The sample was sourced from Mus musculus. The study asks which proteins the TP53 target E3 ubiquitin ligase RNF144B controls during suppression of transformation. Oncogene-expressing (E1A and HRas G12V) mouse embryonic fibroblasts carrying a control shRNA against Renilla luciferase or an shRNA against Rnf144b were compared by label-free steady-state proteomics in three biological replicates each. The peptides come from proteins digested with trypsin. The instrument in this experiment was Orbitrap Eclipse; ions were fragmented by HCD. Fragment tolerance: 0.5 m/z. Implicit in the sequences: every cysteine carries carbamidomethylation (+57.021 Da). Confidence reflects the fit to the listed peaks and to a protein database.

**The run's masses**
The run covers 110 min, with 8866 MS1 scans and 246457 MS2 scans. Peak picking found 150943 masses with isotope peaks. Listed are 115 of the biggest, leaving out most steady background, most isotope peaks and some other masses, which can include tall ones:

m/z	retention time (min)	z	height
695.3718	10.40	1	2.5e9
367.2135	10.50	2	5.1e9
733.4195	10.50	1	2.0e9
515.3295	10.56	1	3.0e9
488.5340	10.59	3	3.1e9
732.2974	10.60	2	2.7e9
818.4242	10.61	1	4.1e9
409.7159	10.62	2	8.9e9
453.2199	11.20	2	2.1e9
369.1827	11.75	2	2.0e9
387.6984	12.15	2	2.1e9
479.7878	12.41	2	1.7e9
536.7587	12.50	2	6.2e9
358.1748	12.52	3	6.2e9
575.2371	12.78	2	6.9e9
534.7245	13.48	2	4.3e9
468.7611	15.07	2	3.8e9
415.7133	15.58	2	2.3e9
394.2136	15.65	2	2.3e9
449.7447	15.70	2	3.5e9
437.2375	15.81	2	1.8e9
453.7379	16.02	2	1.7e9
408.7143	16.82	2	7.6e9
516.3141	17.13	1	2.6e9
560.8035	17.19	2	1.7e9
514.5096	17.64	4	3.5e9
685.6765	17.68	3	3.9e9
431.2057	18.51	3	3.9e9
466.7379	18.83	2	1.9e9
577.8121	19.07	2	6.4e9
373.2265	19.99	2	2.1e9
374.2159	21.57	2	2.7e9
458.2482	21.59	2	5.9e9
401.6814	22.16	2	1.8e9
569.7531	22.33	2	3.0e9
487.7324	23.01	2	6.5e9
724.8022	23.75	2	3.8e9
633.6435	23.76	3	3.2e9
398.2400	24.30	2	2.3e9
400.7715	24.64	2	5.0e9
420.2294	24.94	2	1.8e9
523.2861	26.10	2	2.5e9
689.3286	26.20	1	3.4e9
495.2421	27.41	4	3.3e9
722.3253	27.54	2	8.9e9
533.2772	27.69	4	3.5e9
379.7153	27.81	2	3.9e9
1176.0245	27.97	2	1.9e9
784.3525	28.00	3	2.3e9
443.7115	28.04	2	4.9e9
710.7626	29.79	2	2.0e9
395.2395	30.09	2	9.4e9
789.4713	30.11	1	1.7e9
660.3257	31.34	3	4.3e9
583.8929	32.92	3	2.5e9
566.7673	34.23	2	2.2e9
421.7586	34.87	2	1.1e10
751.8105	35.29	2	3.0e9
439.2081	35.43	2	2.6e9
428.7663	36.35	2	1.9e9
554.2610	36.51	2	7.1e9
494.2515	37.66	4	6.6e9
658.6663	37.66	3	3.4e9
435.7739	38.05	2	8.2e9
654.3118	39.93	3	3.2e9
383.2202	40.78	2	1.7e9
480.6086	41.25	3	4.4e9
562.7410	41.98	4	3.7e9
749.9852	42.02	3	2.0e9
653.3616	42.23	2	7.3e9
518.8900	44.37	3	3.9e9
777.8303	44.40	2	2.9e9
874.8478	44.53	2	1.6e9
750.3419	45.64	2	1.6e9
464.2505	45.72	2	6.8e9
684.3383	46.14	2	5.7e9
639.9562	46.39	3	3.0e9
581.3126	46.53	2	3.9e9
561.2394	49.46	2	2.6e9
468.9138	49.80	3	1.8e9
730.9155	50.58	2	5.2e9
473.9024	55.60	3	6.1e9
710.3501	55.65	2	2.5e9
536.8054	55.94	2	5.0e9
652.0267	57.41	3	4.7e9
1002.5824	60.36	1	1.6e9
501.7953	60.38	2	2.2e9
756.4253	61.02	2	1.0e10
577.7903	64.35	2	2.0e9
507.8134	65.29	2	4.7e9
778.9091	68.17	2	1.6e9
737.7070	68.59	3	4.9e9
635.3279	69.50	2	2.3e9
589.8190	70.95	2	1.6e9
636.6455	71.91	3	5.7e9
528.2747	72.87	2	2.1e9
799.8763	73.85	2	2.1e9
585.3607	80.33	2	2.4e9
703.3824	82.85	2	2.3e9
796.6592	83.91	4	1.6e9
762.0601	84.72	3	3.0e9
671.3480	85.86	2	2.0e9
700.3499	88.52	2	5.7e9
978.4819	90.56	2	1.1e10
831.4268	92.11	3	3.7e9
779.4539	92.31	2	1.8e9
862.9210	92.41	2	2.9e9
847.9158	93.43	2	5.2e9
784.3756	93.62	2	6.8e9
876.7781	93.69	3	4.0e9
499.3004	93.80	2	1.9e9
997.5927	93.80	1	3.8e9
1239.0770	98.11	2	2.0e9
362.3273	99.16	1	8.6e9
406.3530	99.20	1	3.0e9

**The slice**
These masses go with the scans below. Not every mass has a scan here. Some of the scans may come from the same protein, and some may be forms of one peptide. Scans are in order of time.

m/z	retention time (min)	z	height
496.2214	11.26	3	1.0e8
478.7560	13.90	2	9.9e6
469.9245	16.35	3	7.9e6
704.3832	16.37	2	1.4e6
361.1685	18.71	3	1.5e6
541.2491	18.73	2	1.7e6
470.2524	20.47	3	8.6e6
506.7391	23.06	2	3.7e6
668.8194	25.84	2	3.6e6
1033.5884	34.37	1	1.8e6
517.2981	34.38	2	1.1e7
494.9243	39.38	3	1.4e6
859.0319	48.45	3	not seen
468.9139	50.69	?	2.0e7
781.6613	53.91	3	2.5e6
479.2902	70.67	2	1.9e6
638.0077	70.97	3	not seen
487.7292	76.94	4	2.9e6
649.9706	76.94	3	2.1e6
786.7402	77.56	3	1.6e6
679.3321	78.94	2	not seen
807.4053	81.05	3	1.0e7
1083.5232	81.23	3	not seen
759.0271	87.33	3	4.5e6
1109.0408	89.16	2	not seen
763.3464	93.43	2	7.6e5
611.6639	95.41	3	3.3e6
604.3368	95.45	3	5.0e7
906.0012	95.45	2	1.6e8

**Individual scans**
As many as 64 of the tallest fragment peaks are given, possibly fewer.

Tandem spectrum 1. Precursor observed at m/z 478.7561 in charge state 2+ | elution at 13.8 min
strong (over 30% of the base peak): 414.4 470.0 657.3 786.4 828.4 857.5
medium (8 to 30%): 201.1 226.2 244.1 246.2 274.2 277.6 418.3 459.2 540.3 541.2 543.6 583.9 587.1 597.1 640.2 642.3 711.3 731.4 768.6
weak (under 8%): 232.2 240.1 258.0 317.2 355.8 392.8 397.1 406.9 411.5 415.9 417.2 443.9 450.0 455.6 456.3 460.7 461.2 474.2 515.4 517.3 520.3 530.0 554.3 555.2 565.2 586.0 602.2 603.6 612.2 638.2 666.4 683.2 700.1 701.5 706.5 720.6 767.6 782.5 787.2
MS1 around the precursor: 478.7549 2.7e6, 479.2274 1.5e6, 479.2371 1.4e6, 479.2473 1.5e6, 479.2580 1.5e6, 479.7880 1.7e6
ID: VAENEPAVK
Confidence: near certain
Marked peaks:
mz,ion
246.2,y2
317.2,y3
414.4,y4
657.3,y6
786.4,y7
857.5,y8
640.2,b6
711.3,b7
543.6,y5 or b5
470.0,prec-H2O²⁺

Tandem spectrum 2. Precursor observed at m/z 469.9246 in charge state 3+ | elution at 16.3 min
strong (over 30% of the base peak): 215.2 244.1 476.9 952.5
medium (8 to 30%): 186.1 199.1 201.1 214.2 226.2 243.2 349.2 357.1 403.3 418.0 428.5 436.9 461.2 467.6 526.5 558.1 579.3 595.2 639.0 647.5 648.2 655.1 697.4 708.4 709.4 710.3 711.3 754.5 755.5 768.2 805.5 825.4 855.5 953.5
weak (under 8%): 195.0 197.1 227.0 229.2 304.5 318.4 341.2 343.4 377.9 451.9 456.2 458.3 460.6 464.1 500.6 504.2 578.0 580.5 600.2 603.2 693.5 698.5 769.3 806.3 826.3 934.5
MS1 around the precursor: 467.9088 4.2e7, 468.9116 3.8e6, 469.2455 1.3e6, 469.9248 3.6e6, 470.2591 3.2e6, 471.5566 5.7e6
ID: IENVPTGPNNKPK
Confidence: near certain
Marked peaks:
mz,ion
244.1,y2
600.2,y5
697.4,y6
349.2,y6²⁺
754.5,y7
377.9,y7²⁺
855.5,y8
428.5,y8²⁺
952.5,y9
476.9,y9²⁺
526.5,y10²⁺
648.2,y12²⁺
243.2,b2
357.1,b3
456.2,b4
934.5,y9-H2O
639.0,y12-H2O²⁺
215.2,a2
226.2,y2-H2O or b2-NH3
698.5,y6 M+1
755.5,y7 M+1
953.5,y9 M+1

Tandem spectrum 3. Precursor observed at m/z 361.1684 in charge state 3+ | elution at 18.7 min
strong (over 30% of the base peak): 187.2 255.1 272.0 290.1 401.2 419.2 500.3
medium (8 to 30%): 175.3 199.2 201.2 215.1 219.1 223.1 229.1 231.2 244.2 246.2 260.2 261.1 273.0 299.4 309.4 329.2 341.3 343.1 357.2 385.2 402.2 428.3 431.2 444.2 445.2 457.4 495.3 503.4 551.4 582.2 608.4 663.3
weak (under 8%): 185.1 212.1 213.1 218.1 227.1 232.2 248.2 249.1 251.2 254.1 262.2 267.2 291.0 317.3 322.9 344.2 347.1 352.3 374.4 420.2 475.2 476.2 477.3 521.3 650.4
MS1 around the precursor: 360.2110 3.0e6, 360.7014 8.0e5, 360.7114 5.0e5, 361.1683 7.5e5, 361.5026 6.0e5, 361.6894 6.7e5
ID: DRLDYEDR
Confidence: near certain
Marked peaks:
mz,ion
290.1,y2
419.2,y3
582.2,y4
272.0,b2
385.2,b3
500.3,b4
663.3,b5
401.2,y3-H2O
254.1,b2-H2O
357.2,a3
402.2,y3-H2O M+1
420.2,y3 M+1

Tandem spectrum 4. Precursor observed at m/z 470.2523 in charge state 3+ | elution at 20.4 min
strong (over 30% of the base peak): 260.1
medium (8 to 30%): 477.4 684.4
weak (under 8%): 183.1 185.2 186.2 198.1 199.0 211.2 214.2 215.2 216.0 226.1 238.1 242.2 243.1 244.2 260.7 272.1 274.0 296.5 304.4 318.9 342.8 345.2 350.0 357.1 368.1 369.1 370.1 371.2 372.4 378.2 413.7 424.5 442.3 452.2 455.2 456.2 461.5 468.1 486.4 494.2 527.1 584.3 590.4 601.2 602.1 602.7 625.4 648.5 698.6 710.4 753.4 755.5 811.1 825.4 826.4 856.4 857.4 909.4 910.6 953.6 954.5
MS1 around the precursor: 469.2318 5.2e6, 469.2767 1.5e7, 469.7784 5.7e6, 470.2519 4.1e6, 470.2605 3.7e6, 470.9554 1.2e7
Compared with scan 2, the neutral mass is about 0.98 Da heavier. The peaks in common include that scan's b2, b3, b4, y2 and y7²⁺.
ID: IENVPTGPN(deam)NKPK
Confidence: likely
Close rivals: IENVPTGPNN(deam)KPK - long shot
The fragments leave the site open.
Marked peaks for the leading candidate:
mz,ion
244.2,y2
372.4,y3
486.4,y4
601.2,y5
755.5,y7
378.2,y7²⁺
856.4,y8
953.6,y9
477.4,y9²⁺
243.1,b2
357.1,b3
456.2,b4
215.2,a2
602.1,y5 M+1
857.4,y8 M+1
954.5,y9 M+1

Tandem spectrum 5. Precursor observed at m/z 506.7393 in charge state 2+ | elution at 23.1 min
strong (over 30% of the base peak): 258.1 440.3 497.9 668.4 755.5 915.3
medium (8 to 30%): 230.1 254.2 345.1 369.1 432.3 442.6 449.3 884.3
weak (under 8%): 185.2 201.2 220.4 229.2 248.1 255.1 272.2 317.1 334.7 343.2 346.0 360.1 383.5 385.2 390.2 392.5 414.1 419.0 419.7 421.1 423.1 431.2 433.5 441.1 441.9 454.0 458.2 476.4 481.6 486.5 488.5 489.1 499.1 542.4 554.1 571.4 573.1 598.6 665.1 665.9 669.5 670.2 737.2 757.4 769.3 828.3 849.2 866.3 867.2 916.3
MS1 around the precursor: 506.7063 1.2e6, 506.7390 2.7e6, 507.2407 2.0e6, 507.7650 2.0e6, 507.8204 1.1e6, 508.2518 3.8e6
ID: PCSPMPAPR
Confidence: near certain
Marked peaks:
mz,ion
272.2,y2
343.2,y3
440.3,y4
571.4,y5
668.4,y6
755.5,y7
915.3,y8
258.1,b2
345.1,b3
573.1,b5
670.2,b6
254.2,y2-H2O
369.1,y7-H2O²⁺
449.3,y8-H2O²⁺
230.1,a2
317.1,a3
497.9,prec-H2O²⁺
441.1,y4 M+1
669.5,y6 M+1
916.3,y8 M+1

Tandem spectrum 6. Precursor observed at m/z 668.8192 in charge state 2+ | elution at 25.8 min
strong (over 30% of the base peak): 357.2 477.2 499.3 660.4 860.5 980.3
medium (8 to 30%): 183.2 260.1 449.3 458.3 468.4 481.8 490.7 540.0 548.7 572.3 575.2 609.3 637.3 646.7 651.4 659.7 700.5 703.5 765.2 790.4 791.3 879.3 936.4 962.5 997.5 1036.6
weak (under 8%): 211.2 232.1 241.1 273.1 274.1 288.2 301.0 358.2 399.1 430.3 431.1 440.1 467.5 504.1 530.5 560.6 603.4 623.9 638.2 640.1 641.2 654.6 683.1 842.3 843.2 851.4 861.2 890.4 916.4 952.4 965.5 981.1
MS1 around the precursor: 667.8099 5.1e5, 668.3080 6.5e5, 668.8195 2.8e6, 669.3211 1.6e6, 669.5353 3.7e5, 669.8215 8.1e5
ID: (pyro)-QEVHCQNTPLK
Confidence: near certain
Marked peaks:
mz,ion
260.1,y2
357.2,y3
458.3,y4
572.3,y5
700.5,y6
860.5,y7
997.5,y8
499.3,y8²⁺
241.1,b2
477.2,b4
637.3,b5
765.2,b6
879.3,b7
980.3,b8
449.3,a4
609.3,a5
851.4,a7
952.4,a8
659.7,prec-H2O²⁺
358.2,y3 M+1
638.2,b5 M+1

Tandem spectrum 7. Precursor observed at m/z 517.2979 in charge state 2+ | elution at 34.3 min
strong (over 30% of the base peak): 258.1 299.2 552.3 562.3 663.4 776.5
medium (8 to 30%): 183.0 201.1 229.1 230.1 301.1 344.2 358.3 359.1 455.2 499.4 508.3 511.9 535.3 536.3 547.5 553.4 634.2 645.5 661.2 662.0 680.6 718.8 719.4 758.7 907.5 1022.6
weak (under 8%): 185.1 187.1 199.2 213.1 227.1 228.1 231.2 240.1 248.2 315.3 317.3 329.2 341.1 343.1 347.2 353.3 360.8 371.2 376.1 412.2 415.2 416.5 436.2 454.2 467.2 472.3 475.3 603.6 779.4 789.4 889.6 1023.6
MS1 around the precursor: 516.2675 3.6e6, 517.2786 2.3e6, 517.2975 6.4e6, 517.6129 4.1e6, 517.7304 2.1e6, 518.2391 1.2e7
ID: SGILTSVQTK
Confidence: near certain
Marked peaks:
mz,ion
248.2,y2
376.1,y3
475.3,y4
562.3,y5
663.4,y6
776.5,y7
889.6,y8
258.1,b3
371.2,b4
472.3,b5
358.3,y3-H2O
240.1,b3-H2O
353.3,b4-H2O
454.2,b5-H2O
343.1,a4
508.3,prec-H2O²⁺

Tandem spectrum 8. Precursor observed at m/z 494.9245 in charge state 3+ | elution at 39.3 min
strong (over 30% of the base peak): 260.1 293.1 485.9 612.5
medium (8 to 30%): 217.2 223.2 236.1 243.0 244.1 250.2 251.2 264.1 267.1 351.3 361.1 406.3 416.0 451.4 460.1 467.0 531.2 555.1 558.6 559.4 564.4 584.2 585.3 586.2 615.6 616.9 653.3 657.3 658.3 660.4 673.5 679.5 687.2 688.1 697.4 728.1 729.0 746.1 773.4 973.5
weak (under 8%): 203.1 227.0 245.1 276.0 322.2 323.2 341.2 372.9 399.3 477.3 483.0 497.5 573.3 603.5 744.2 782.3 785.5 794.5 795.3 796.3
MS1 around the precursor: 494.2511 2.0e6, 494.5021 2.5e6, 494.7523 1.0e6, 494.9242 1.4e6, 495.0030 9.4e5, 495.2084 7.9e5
ID: HISLLHEYN(deam)DIK
Confidence: very likely
Marked peaks:
mz,ion
260.1,y2
653.3,y5
782.3,y6
460.1,y7²⁺
573.3,y9²⁺
616.9,y10²⁺
673.5,y11²⁺
251.2,b2
564.4,b5
351.3,b6²⁺
416.0,b7²⁺
497.5,b8²⁺
555.1,b9²⁺
612.5,b10²⁺
603.5,b10-H2O²⁺
223.2,a2
451.4,b4 or y7-H2O²⁺

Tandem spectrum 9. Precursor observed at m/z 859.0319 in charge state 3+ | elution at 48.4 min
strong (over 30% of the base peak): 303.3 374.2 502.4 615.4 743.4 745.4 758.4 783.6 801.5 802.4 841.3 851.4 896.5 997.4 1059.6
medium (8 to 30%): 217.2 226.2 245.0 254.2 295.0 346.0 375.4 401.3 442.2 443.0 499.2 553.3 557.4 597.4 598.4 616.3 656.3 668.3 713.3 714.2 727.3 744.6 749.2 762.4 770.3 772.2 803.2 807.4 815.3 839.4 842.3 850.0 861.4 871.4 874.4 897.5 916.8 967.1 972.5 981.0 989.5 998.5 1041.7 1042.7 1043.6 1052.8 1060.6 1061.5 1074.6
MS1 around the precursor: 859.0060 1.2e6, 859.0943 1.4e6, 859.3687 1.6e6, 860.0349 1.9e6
ID: RPSPDDDLTDEDN(deam)DDMQLQAQR
Confidence: very likely
Marked peaks:
mz,ion
303.3,y2
374.2,y3
502.4,y4
615.4,y5
743.4,y6
874.4,y7
989.5,y8
254.2,b2
553.3,b5
668.3,b6
896.5,b8
997.4,b9
499.2,b9²⁺
851.4,b15²⁺
916.8,b16²⁺
981.0,b17²⁺
597.4,y5-H2O
598.4,y5-NH3
727.3,b13-H2O²⁺
226.2,a2
972.5,y8-NH3 or b17-NH3²⁺
375.4,y3 M+1
616.3,y5 M+1
897.5,b8 M+1
998.5,b9 M+1

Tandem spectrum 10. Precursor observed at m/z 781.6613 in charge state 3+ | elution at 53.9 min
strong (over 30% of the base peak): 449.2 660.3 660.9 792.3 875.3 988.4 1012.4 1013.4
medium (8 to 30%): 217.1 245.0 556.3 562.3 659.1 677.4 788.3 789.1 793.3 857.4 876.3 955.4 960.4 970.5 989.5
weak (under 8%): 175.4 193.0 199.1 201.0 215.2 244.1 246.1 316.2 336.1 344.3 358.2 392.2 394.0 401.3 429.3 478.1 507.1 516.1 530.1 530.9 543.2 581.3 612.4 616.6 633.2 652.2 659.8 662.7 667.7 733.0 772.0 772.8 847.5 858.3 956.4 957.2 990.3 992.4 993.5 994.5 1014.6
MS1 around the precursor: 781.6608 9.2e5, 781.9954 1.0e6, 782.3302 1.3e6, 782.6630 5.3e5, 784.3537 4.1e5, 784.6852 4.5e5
ID: REDEEESLN(deam)EVGYDDIGGCR
Confidence: very likely
Marked peaks:
mz,ion
392.2,y3
449.2,y4
562.3,y5
677.4,y6
792.3,y7
955.4,y8
478.1,y8²⁺
1012.4,y9
556.3,y10²⁺
201.0,b3²⁺
530.1,b4
659.1,b5
788.3,b6
875.3,b7
988.4,b8
660.3,y6-NH3
994.5,y9-H2O
857.4,b7-H2O
970.5,b8-H2O
960.4,a8
793.3,y7 M+1
876.3,b7 M+1
956.4,y8 M+1
989.5,b8 M+1
1013.4,y9 M+1

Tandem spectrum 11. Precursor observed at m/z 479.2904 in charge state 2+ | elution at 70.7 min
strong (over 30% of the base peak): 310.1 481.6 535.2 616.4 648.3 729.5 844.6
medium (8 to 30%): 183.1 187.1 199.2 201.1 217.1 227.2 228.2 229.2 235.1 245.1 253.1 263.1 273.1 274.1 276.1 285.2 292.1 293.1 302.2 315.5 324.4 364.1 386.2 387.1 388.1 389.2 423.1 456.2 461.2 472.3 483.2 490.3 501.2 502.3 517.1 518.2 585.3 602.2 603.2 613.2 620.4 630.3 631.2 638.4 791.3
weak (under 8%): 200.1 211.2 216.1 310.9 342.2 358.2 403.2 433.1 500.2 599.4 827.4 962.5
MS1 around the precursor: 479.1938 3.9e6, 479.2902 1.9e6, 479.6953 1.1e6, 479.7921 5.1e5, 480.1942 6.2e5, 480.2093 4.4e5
ID: IDLNLLTR
Confidence: near certain
Marked peaks:
mz,ion
276.1,y2
389.2,y3
502.3,y4
616.4,y5
729.5,y6
844.6,y7
229.2,b2
342.2,b3
456.2,b4
599.4,y5-NH3
827.4,y7-NH3
211.2,b2-H2O
201.1,a2

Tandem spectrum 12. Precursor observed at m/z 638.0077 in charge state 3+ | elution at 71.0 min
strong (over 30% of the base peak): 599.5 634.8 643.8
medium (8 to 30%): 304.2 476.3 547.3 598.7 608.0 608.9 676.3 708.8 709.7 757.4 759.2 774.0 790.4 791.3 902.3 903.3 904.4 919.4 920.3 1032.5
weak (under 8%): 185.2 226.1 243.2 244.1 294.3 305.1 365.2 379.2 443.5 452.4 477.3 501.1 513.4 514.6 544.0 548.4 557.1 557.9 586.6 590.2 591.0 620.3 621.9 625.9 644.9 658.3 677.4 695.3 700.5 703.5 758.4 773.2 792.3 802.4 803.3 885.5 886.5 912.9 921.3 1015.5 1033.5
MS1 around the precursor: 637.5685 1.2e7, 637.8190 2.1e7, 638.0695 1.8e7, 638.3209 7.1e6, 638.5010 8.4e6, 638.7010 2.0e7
ID: M(ox)SDYISSIIELSALVVR
Confidence: near certain
Marked peaks:
mz,ion
757.4,y7
643.8,y12²⁺
700.5,y13²⁺
634.8,b11²⁺
695.3,b6-H2O
758.4,y7 M+1

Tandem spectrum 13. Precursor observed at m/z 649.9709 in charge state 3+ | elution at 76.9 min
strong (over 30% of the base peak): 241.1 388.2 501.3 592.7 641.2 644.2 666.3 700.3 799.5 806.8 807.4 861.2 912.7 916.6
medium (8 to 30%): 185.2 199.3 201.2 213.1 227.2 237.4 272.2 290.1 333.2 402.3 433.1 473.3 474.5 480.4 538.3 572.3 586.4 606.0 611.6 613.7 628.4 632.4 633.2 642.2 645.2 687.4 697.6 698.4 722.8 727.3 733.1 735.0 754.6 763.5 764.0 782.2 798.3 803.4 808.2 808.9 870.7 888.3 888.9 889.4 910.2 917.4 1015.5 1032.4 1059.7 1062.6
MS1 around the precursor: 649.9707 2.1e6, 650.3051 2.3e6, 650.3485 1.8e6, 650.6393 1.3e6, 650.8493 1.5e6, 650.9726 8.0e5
ID: NGYSMN(deam)HQVIHWFWK
Confidence: toss-up
Close rivals: N(deam)GYSMNHQVIHWFWK - long shot
The fragments leave the site open.
Marked peaks for the leading candidate:
mz,ion
333.2,y2
480.4,y3
666.3,y4
803.4,y5
402.3,y5²⁺
916.6,y6
1015.5,y7
572.3,y8²⁺
641.2,y9²⁺
764.0,y11²⁺
807.4,y12²⁺
888.9,y13²⁺
1032.4,b9
735.0,b12²⁺
799.5,b13-H2O²⁺
644.2,prec-H2O³⁺

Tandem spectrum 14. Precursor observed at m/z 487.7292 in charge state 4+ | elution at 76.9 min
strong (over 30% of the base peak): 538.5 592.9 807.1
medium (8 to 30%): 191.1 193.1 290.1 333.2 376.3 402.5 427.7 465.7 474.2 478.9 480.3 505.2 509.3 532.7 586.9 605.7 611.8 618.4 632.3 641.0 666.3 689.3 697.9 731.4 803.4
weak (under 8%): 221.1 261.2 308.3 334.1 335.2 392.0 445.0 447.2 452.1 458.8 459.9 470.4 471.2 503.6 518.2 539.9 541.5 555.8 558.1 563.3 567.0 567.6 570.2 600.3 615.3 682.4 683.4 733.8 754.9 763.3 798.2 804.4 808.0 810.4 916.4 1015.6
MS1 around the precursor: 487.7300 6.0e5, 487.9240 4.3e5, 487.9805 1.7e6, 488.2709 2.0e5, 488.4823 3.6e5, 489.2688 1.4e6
ID: N(deam)GYSMNHQVIHWFWK
Confidence: very likely
Close rivals: NGYSMN(deam)HQVIHWFWK - long shot
The fragments leave the site open.
Marked peaks for the leading candidate:
mz,ion
333.2,y2
480.3,y3
666.3,y4
803.4,y5
402.5,y5²⁺
1015.6,y7
641.0,y9²⁺
427.7,y9³⁺
697.9,y10²⁺
465.7,y10³⁺
763.3,y11²⁺
509.3,y11³⁺
807.1,y12²⁺
538.5,y12³⁺
592.9,y13³⁺
611.8,y14³⁺
804.4,y5 M+1

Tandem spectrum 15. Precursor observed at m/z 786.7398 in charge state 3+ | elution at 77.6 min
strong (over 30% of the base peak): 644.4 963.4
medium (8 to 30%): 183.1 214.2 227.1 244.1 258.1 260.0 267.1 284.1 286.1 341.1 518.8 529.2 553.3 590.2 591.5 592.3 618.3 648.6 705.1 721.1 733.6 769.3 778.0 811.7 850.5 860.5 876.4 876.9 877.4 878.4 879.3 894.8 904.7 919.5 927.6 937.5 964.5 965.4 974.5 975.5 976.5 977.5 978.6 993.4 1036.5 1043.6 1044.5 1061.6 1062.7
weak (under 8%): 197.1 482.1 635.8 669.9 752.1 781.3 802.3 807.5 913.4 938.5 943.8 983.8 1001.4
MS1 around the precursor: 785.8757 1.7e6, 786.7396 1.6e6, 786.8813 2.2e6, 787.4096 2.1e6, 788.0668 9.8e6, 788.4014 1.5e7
ID: IPSRPLDASVSGDVSCVDEILK with an M+1 precursor
Confidence: very likely
Marked peaks:
mz,ion
260.0,y2
876.4,y7
963.4,y8
482.1,y8²⁺
1062.7,y9
618.3,y11²⁺
850.5,b8
937.5,b9
1036.5,b10
518.8,b10²⁺
648.6,b13²⁺
993.4,b19²⁺
1044.5,y9-H2O
183.1,a2
919.5,b9-H2O or b18-H2O²⁺
938.5,b9 M+1
964.5,y8 M+1

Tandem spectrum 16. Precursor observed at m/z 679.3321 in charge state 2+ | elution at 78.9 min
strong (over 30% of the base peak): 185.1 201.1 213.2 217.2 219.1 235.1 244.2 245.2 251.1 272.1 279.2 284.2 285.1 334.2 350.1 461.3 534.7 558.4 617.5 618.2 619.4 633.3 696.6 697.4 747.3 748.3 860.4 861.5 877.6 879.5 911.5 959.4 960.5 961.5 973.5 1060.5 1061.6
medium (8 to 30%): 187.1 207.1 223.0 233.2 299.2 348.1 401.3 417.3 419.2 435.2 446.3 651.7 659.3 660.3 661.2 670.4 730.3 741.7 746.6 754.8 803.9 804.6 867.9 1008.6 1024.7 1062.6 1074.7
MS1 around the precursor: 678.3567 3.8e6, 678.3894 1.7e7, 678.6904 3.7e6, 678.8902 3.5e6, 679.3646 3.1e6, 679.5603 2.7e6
ID: MSDYISSIIELS
Confidence: near certain
Marked peaks:
mz,ion
348.1,y3
461.3,y4
861.5,y8
1024.7,y9
334.2,b3
697.4,b6
201.1,b2-H2O or y2-H2O
219.1,y2 or b2
670.4,prec-H2O²⁺

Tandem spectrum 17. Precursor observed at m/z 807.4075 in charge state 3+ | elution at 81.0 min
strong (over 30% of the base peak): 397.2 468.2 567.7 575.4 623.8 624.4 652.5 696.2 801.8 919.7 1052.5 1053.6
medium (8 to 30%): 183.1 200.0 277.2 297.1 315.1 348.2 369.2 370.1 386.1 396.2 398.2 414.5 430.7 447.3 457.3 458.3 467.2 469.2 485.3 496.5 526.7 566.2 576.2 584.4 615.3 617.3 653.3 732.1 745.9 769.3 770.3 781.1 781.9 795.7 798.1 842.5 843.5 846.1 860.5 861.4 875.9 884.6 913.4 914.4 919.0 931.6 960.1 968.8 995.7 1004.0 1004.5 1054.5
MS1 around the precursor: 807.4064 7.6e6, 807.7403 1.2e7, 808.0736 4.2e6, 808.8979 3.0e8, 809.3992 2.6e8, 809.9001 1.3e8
ID: QADVAVFEAVSGPPPADLCHALR
Confidence: near certain
Marked peaks:
mz,ion
496.5,y4
884.6,y7
1052.5,y9
575.4,y10²⁺
623.8,y11²⁺
652.5,y12²⁺
696.2,y13²⁺
781.1,y15²⁺
919.0,y17²⁺
968.8,y18²⁺
1004.5,y19²⁺
200.0,b2
315.1,b3
485.3,b5
584.4,b6
860.5,b8
931.6,b9
183.1,b2-NH3
297.1,b3-H2O
396.2,b4-H2O
397.2,b4-NH3
467.2,b5-H2O
468.2,b5-NH3
842.5,b8-H2O
913.4,b9-H2O
914.4,b9-NH3
769.3,y6 or b16²⁺
801.8,prec-H2O³⁺
398.2,b4-NH3 M+1
469.2,b5-NH3 M+1
843.5,b8-H2O M+1

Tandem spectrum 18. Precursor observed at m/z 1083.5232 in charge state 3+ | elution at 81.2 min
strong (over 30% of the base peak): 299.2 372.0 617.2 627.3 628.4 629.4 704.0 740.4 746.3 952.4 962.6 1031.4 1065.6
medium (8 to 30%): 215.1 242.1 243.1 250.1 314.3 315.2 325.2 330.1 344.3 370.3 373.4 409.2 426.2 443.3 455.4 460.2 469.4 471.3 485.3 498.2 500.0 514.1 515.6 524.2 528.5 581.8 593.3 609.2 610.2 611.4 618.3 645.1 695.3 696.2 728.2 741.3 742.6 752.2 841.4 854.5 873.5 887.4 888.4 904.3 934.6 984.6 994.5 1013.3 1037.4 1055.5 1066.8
ID: unassigned

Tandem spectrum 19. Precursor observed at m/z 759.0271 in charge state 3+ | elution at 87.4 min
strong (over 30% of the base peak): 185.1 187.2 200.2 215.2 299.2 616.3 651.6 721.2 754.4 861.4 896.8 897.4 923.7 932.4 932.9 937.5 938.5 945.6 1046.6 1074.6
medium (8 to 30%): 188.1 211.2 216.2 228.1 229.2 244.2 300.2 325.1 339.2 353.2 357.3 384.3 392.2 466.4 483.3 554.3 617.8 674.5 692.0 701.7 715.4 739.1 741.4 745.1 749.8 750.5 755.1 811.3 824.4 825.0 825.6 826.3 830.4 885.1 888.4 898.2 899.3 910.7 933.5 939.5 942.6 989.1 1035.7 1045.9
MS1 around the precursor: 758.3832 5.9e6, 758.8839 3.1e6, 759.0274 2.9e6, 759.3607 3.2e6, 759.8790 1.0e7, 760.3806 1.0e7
ID: LANLAATICSWEDDVSHSSAK
Confidence: near certain
Marked peaks:
mz,ion
392.2,y4
616.3,y6
715.4,y7
830.4,y8
945.6,y9
1074.6,y10
674.5,y12²⁺
754.4,y13²⁺
861.4,y15²⁺
896.8,y16²⁺
932.4,y17²⁺
989.1,y18²⁺
1045.9,y19²⁺
185.1,b2
299.2,b3
483.3,b5
554.3,b6
942.6,b17²⁺
200.2,y2-H2O
750.5,b8-H2O
384.3,a4

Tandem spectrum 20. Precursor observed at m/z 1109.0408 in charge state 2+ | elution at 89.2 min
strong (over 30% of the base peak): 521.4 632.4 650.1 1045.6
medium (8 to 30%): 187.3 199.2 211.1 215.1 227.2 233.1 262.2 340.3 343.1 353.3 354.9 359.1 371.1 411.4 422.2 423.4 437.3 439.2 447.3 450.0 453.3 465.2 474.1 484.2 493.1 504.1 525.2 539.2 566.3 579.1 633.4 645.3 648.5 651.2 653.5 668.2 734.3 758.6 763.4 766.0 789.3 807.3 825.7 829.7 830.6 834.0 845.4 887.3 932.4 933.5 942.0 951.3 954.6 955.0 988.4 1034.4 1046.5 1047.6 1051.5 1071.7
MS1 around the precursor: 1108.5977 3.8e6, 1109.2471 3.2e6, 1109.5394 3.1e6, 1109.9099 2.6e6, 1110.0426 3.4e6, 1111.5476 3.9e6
ID: EPSGPAELIPSTSFATPLCDK
Confidence: very likely
Marked peaks:
mz,ion
262.2,y2
422.2,y3
632.4,y5
227.2,b2
371.1,b4
539.2,b6
668.2,b7
353.3,b4-H2O
521.4,b6-H2O
650.1,b7-H2O
763.4,b8-H2O
199.2,a2
343.1,a4
633.4,y5 M+1
651.2,b7-H2O M+1

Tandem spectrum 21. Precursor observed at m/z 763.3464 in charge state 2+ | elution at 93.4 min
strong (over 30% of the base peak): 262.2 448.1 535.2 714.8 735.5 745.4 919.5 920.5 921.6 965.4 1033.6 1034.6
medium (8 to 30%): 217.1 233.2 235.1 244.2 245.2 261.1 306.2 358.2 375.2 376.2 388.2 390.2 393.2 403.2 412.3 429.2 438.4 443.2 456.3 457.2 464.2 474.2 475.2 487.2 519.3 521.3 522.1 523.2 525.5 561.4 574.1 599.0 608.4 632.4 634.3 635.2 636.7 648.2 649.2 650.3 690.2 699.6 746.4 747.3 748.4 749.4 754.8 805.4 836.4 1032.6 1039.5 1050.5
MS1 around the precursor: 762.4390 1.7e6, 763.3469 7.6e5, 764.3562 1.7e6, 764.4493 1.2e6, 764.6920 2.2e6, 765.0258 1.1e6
ID: PPYESFDELWDK
Confidence: near certain
Marked peaks:
mz,ion
262.2,y2
448.1,y3
561.4,y4
690.2,y5
805.4,y6
403.2,y6²⁺
1039.5,y8
714.8,y11²⁺
358.2,b3
487.2,b4
574.1,b5
836.4,b7
965.4,b8

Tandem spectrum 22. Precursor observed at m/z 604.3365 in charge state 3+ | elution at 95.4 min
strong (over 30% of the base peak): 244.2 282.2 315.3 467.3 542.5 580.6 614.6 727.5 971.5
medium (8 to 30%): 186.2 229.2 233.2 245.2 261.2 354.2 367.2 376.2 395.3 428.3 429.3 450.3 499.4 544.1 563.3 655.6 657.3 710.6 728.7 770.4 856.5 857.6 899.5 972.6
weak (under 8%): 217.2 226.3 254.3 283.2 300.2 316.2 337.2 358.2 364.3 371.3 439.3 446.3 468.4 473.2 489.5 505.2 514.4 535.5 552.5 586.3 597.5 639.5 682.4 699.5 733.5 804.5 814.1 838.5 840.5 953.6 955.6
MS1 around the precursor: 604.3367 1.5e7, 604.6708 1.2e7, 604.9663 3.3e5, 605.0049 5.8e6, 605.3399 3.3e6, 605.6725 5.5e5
ID: NAPAIIFIDELDAIAPK
Confidence: near certain
Marked peaks:
mz,ion
244.2,y2
315.3,y3
428.3,y4
499.4,y5
614.6,y6
856.5,y8
971.5,y9
186.2,b2
354.2,b4
467.3,b5
580.6,b6
955.6,b9
657.3,b12²⁺
226.3,y2-H2O
597.5,y6-NH3
838.5,y8-H2O
953.6,y9-H2O
337.2,b4-NH3
450.3,b5-NH3
563.3,b6-NH3
439.3,a5
699.5,a7
710.6,b7-NH3 or y7-NH3
727.5,y7 or b7
468.4,b5 M+1
857.6,y8 M+1
972.6,y9 M+1

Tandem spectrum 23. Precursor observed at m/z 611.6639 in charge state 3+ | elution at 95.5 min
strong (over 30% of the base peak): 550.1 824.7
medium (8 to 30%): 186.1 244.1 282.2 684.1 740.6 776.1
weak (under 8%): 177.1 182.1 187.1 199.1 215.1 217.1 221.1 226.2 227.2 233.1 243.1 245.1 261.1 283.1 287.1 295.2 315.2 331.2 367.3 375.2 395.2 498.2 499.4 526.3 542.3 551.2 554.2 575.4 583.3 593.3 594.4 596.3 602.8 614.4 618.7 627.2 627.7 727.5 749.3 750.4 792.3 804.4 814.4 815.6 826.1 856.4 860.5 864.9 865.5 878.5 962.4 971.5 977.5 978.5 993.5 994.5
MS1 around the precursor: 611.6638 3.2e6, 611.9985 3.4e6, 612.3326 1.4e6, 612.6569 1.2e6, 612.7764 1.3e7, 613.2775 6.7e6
Relative to scan 22, the neutral mass is about 21.98 Da heavier. The peaks in common include that scan's b2, y2, y3 and y5. Moved by the same mass: scan 22's y8 to 878.5, y9 to 993.5.
ID: NAPAIIFIDELDAIAPK and a sodium ion in place of a proton (+21.982 Da), position not fixed by the fragments
Confidence: very likely
Marked peaks:
mz,ion
244.1,y2
315.2,y3
499.4,y5
749.3,y7
375.2,y7²⁺
878.5,y8
993.5,y9
684.1,y12²⁺
740.6,y13²⁺
776.1,y14²⁺
824.7,y15²⁺
186.1,b2
727.5,b7
226.2,y2-H2O
750.4,y7 M+1
994.5,y9 M+1

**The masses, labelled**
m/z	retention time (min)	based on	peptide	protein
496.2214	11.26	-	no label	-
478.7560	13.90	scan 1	VAENEPAVK	Anln
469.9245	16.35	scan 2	IENVPTGPNNKPK	Peptidyl-prolyl cis-trans isomerase (Q3UWH9)
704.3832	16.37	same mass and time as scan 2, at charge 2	IENVPTGPNNKPK	Peptidyl-prolyl cis-trans isomerase (Q3UWH9)
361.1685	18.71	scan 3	DRLDYEDR	Ppfibp1
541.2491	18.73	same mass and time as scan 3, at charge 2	DRLDYEDR	Ppfibp1
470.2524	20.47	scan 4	IENVPTGPN(deam)NKPK (site uncertain)	Peptidyl-prolyl cis-trans isomerase (Q3UWH9)
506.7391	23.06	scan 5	PCSPMPAPR	Anln
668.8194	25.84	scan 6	(pyro)-QEVHCQNTPLK	Anln
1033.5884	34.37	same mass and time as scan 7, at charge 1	SGILTSVQTK	Nedd4
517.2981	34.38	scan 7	SGILTSVQTK	Nedd4
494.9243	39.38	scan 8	HISLLHEYN(deam)DIK	Swi5 (or a close relative)
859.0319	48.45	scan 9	RPSPDDDLTDEDN(deam)DDMQLQAQR	Nedd4
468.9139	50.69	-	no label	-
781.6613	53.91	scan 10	REDEEESLN(deam)EVGYDDIGGCR	Vcp
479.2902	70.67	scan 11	IDLNLLTR	Aff4
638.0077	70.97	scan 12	M(ox)SDYISSIIELSALVVR	Cyp4f39
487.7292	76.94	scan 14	N(deam)GYSMNHQVIHWFWK (site uncertain)	Nedd4
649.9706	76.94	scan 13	NGYSMN(deam)HQVIHWFWK (uncertain)	Nedd4, if the peptide is right
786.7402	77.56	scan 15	IPSRPLDASVSGDVSCVDEILK with an M+1 precursor	Aff4
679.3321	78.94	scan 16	MSDYISSIIELS	Cyp4f39
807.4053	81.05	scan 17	QADVAVFEAVSGPPPADLCHALR	Eef1b
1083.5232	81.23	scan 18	no label	-
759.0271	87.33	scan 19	LANLAATICSWEDDVSHSSAK	Anln
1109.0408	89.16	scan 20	EPSGPAELIPSTSFATPLCDK	Ltv1
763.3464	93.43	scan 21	PPYESFDELWDK	Nedd4
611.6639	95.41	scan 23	NAPAIIFIDELDAIAPK with a sodium ion in place of a proton (+21.982 Da); the site is not settled	Vcp
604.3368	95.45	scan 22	NAPAIIFIDELDAIAPK	Vcp
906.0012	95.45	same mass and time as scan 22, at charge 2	NAPAIIFIDELDAIAPK	Vcp

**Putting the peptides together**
- Scans 1, 5, 6 and 19: 4 peptides of Anillin (Anln, Q8K298). These scans cover residues 94-102, 200-220, 460-470 and 487-495 of its 1121 residues.
- Scans 7, 9, 14 and 21: 4 peptides of E3 ubiquitin-protein ligase NEDD4 (Nedd4, P46935). These scans cover residues 112-121, 279-300, 783-797 and 861-872 of its 887 residues. Scan 13 may belong here too.
- Scans 10, 22 and 23: 2 peptides of Transitional endoplasmic reticulum ATPase (Vcp, Q01853). These scans cover residues 191-210 and 296-312 of its 806 residues.
- Scans 11 and 15: 2 peptides of AF4/FMR2 family member 4 (Aff4, Q9ESC8). These scans cover residues 295-316 and 713-720 of its 1160 residues.
- Scans 12 and 16: 2 peptides of Cytochrome P450, family 4, subfamily f, polypeptide 39 (Cyp4f39, Q8BGU0). These scans cover residues 227-243 of its 532 residues.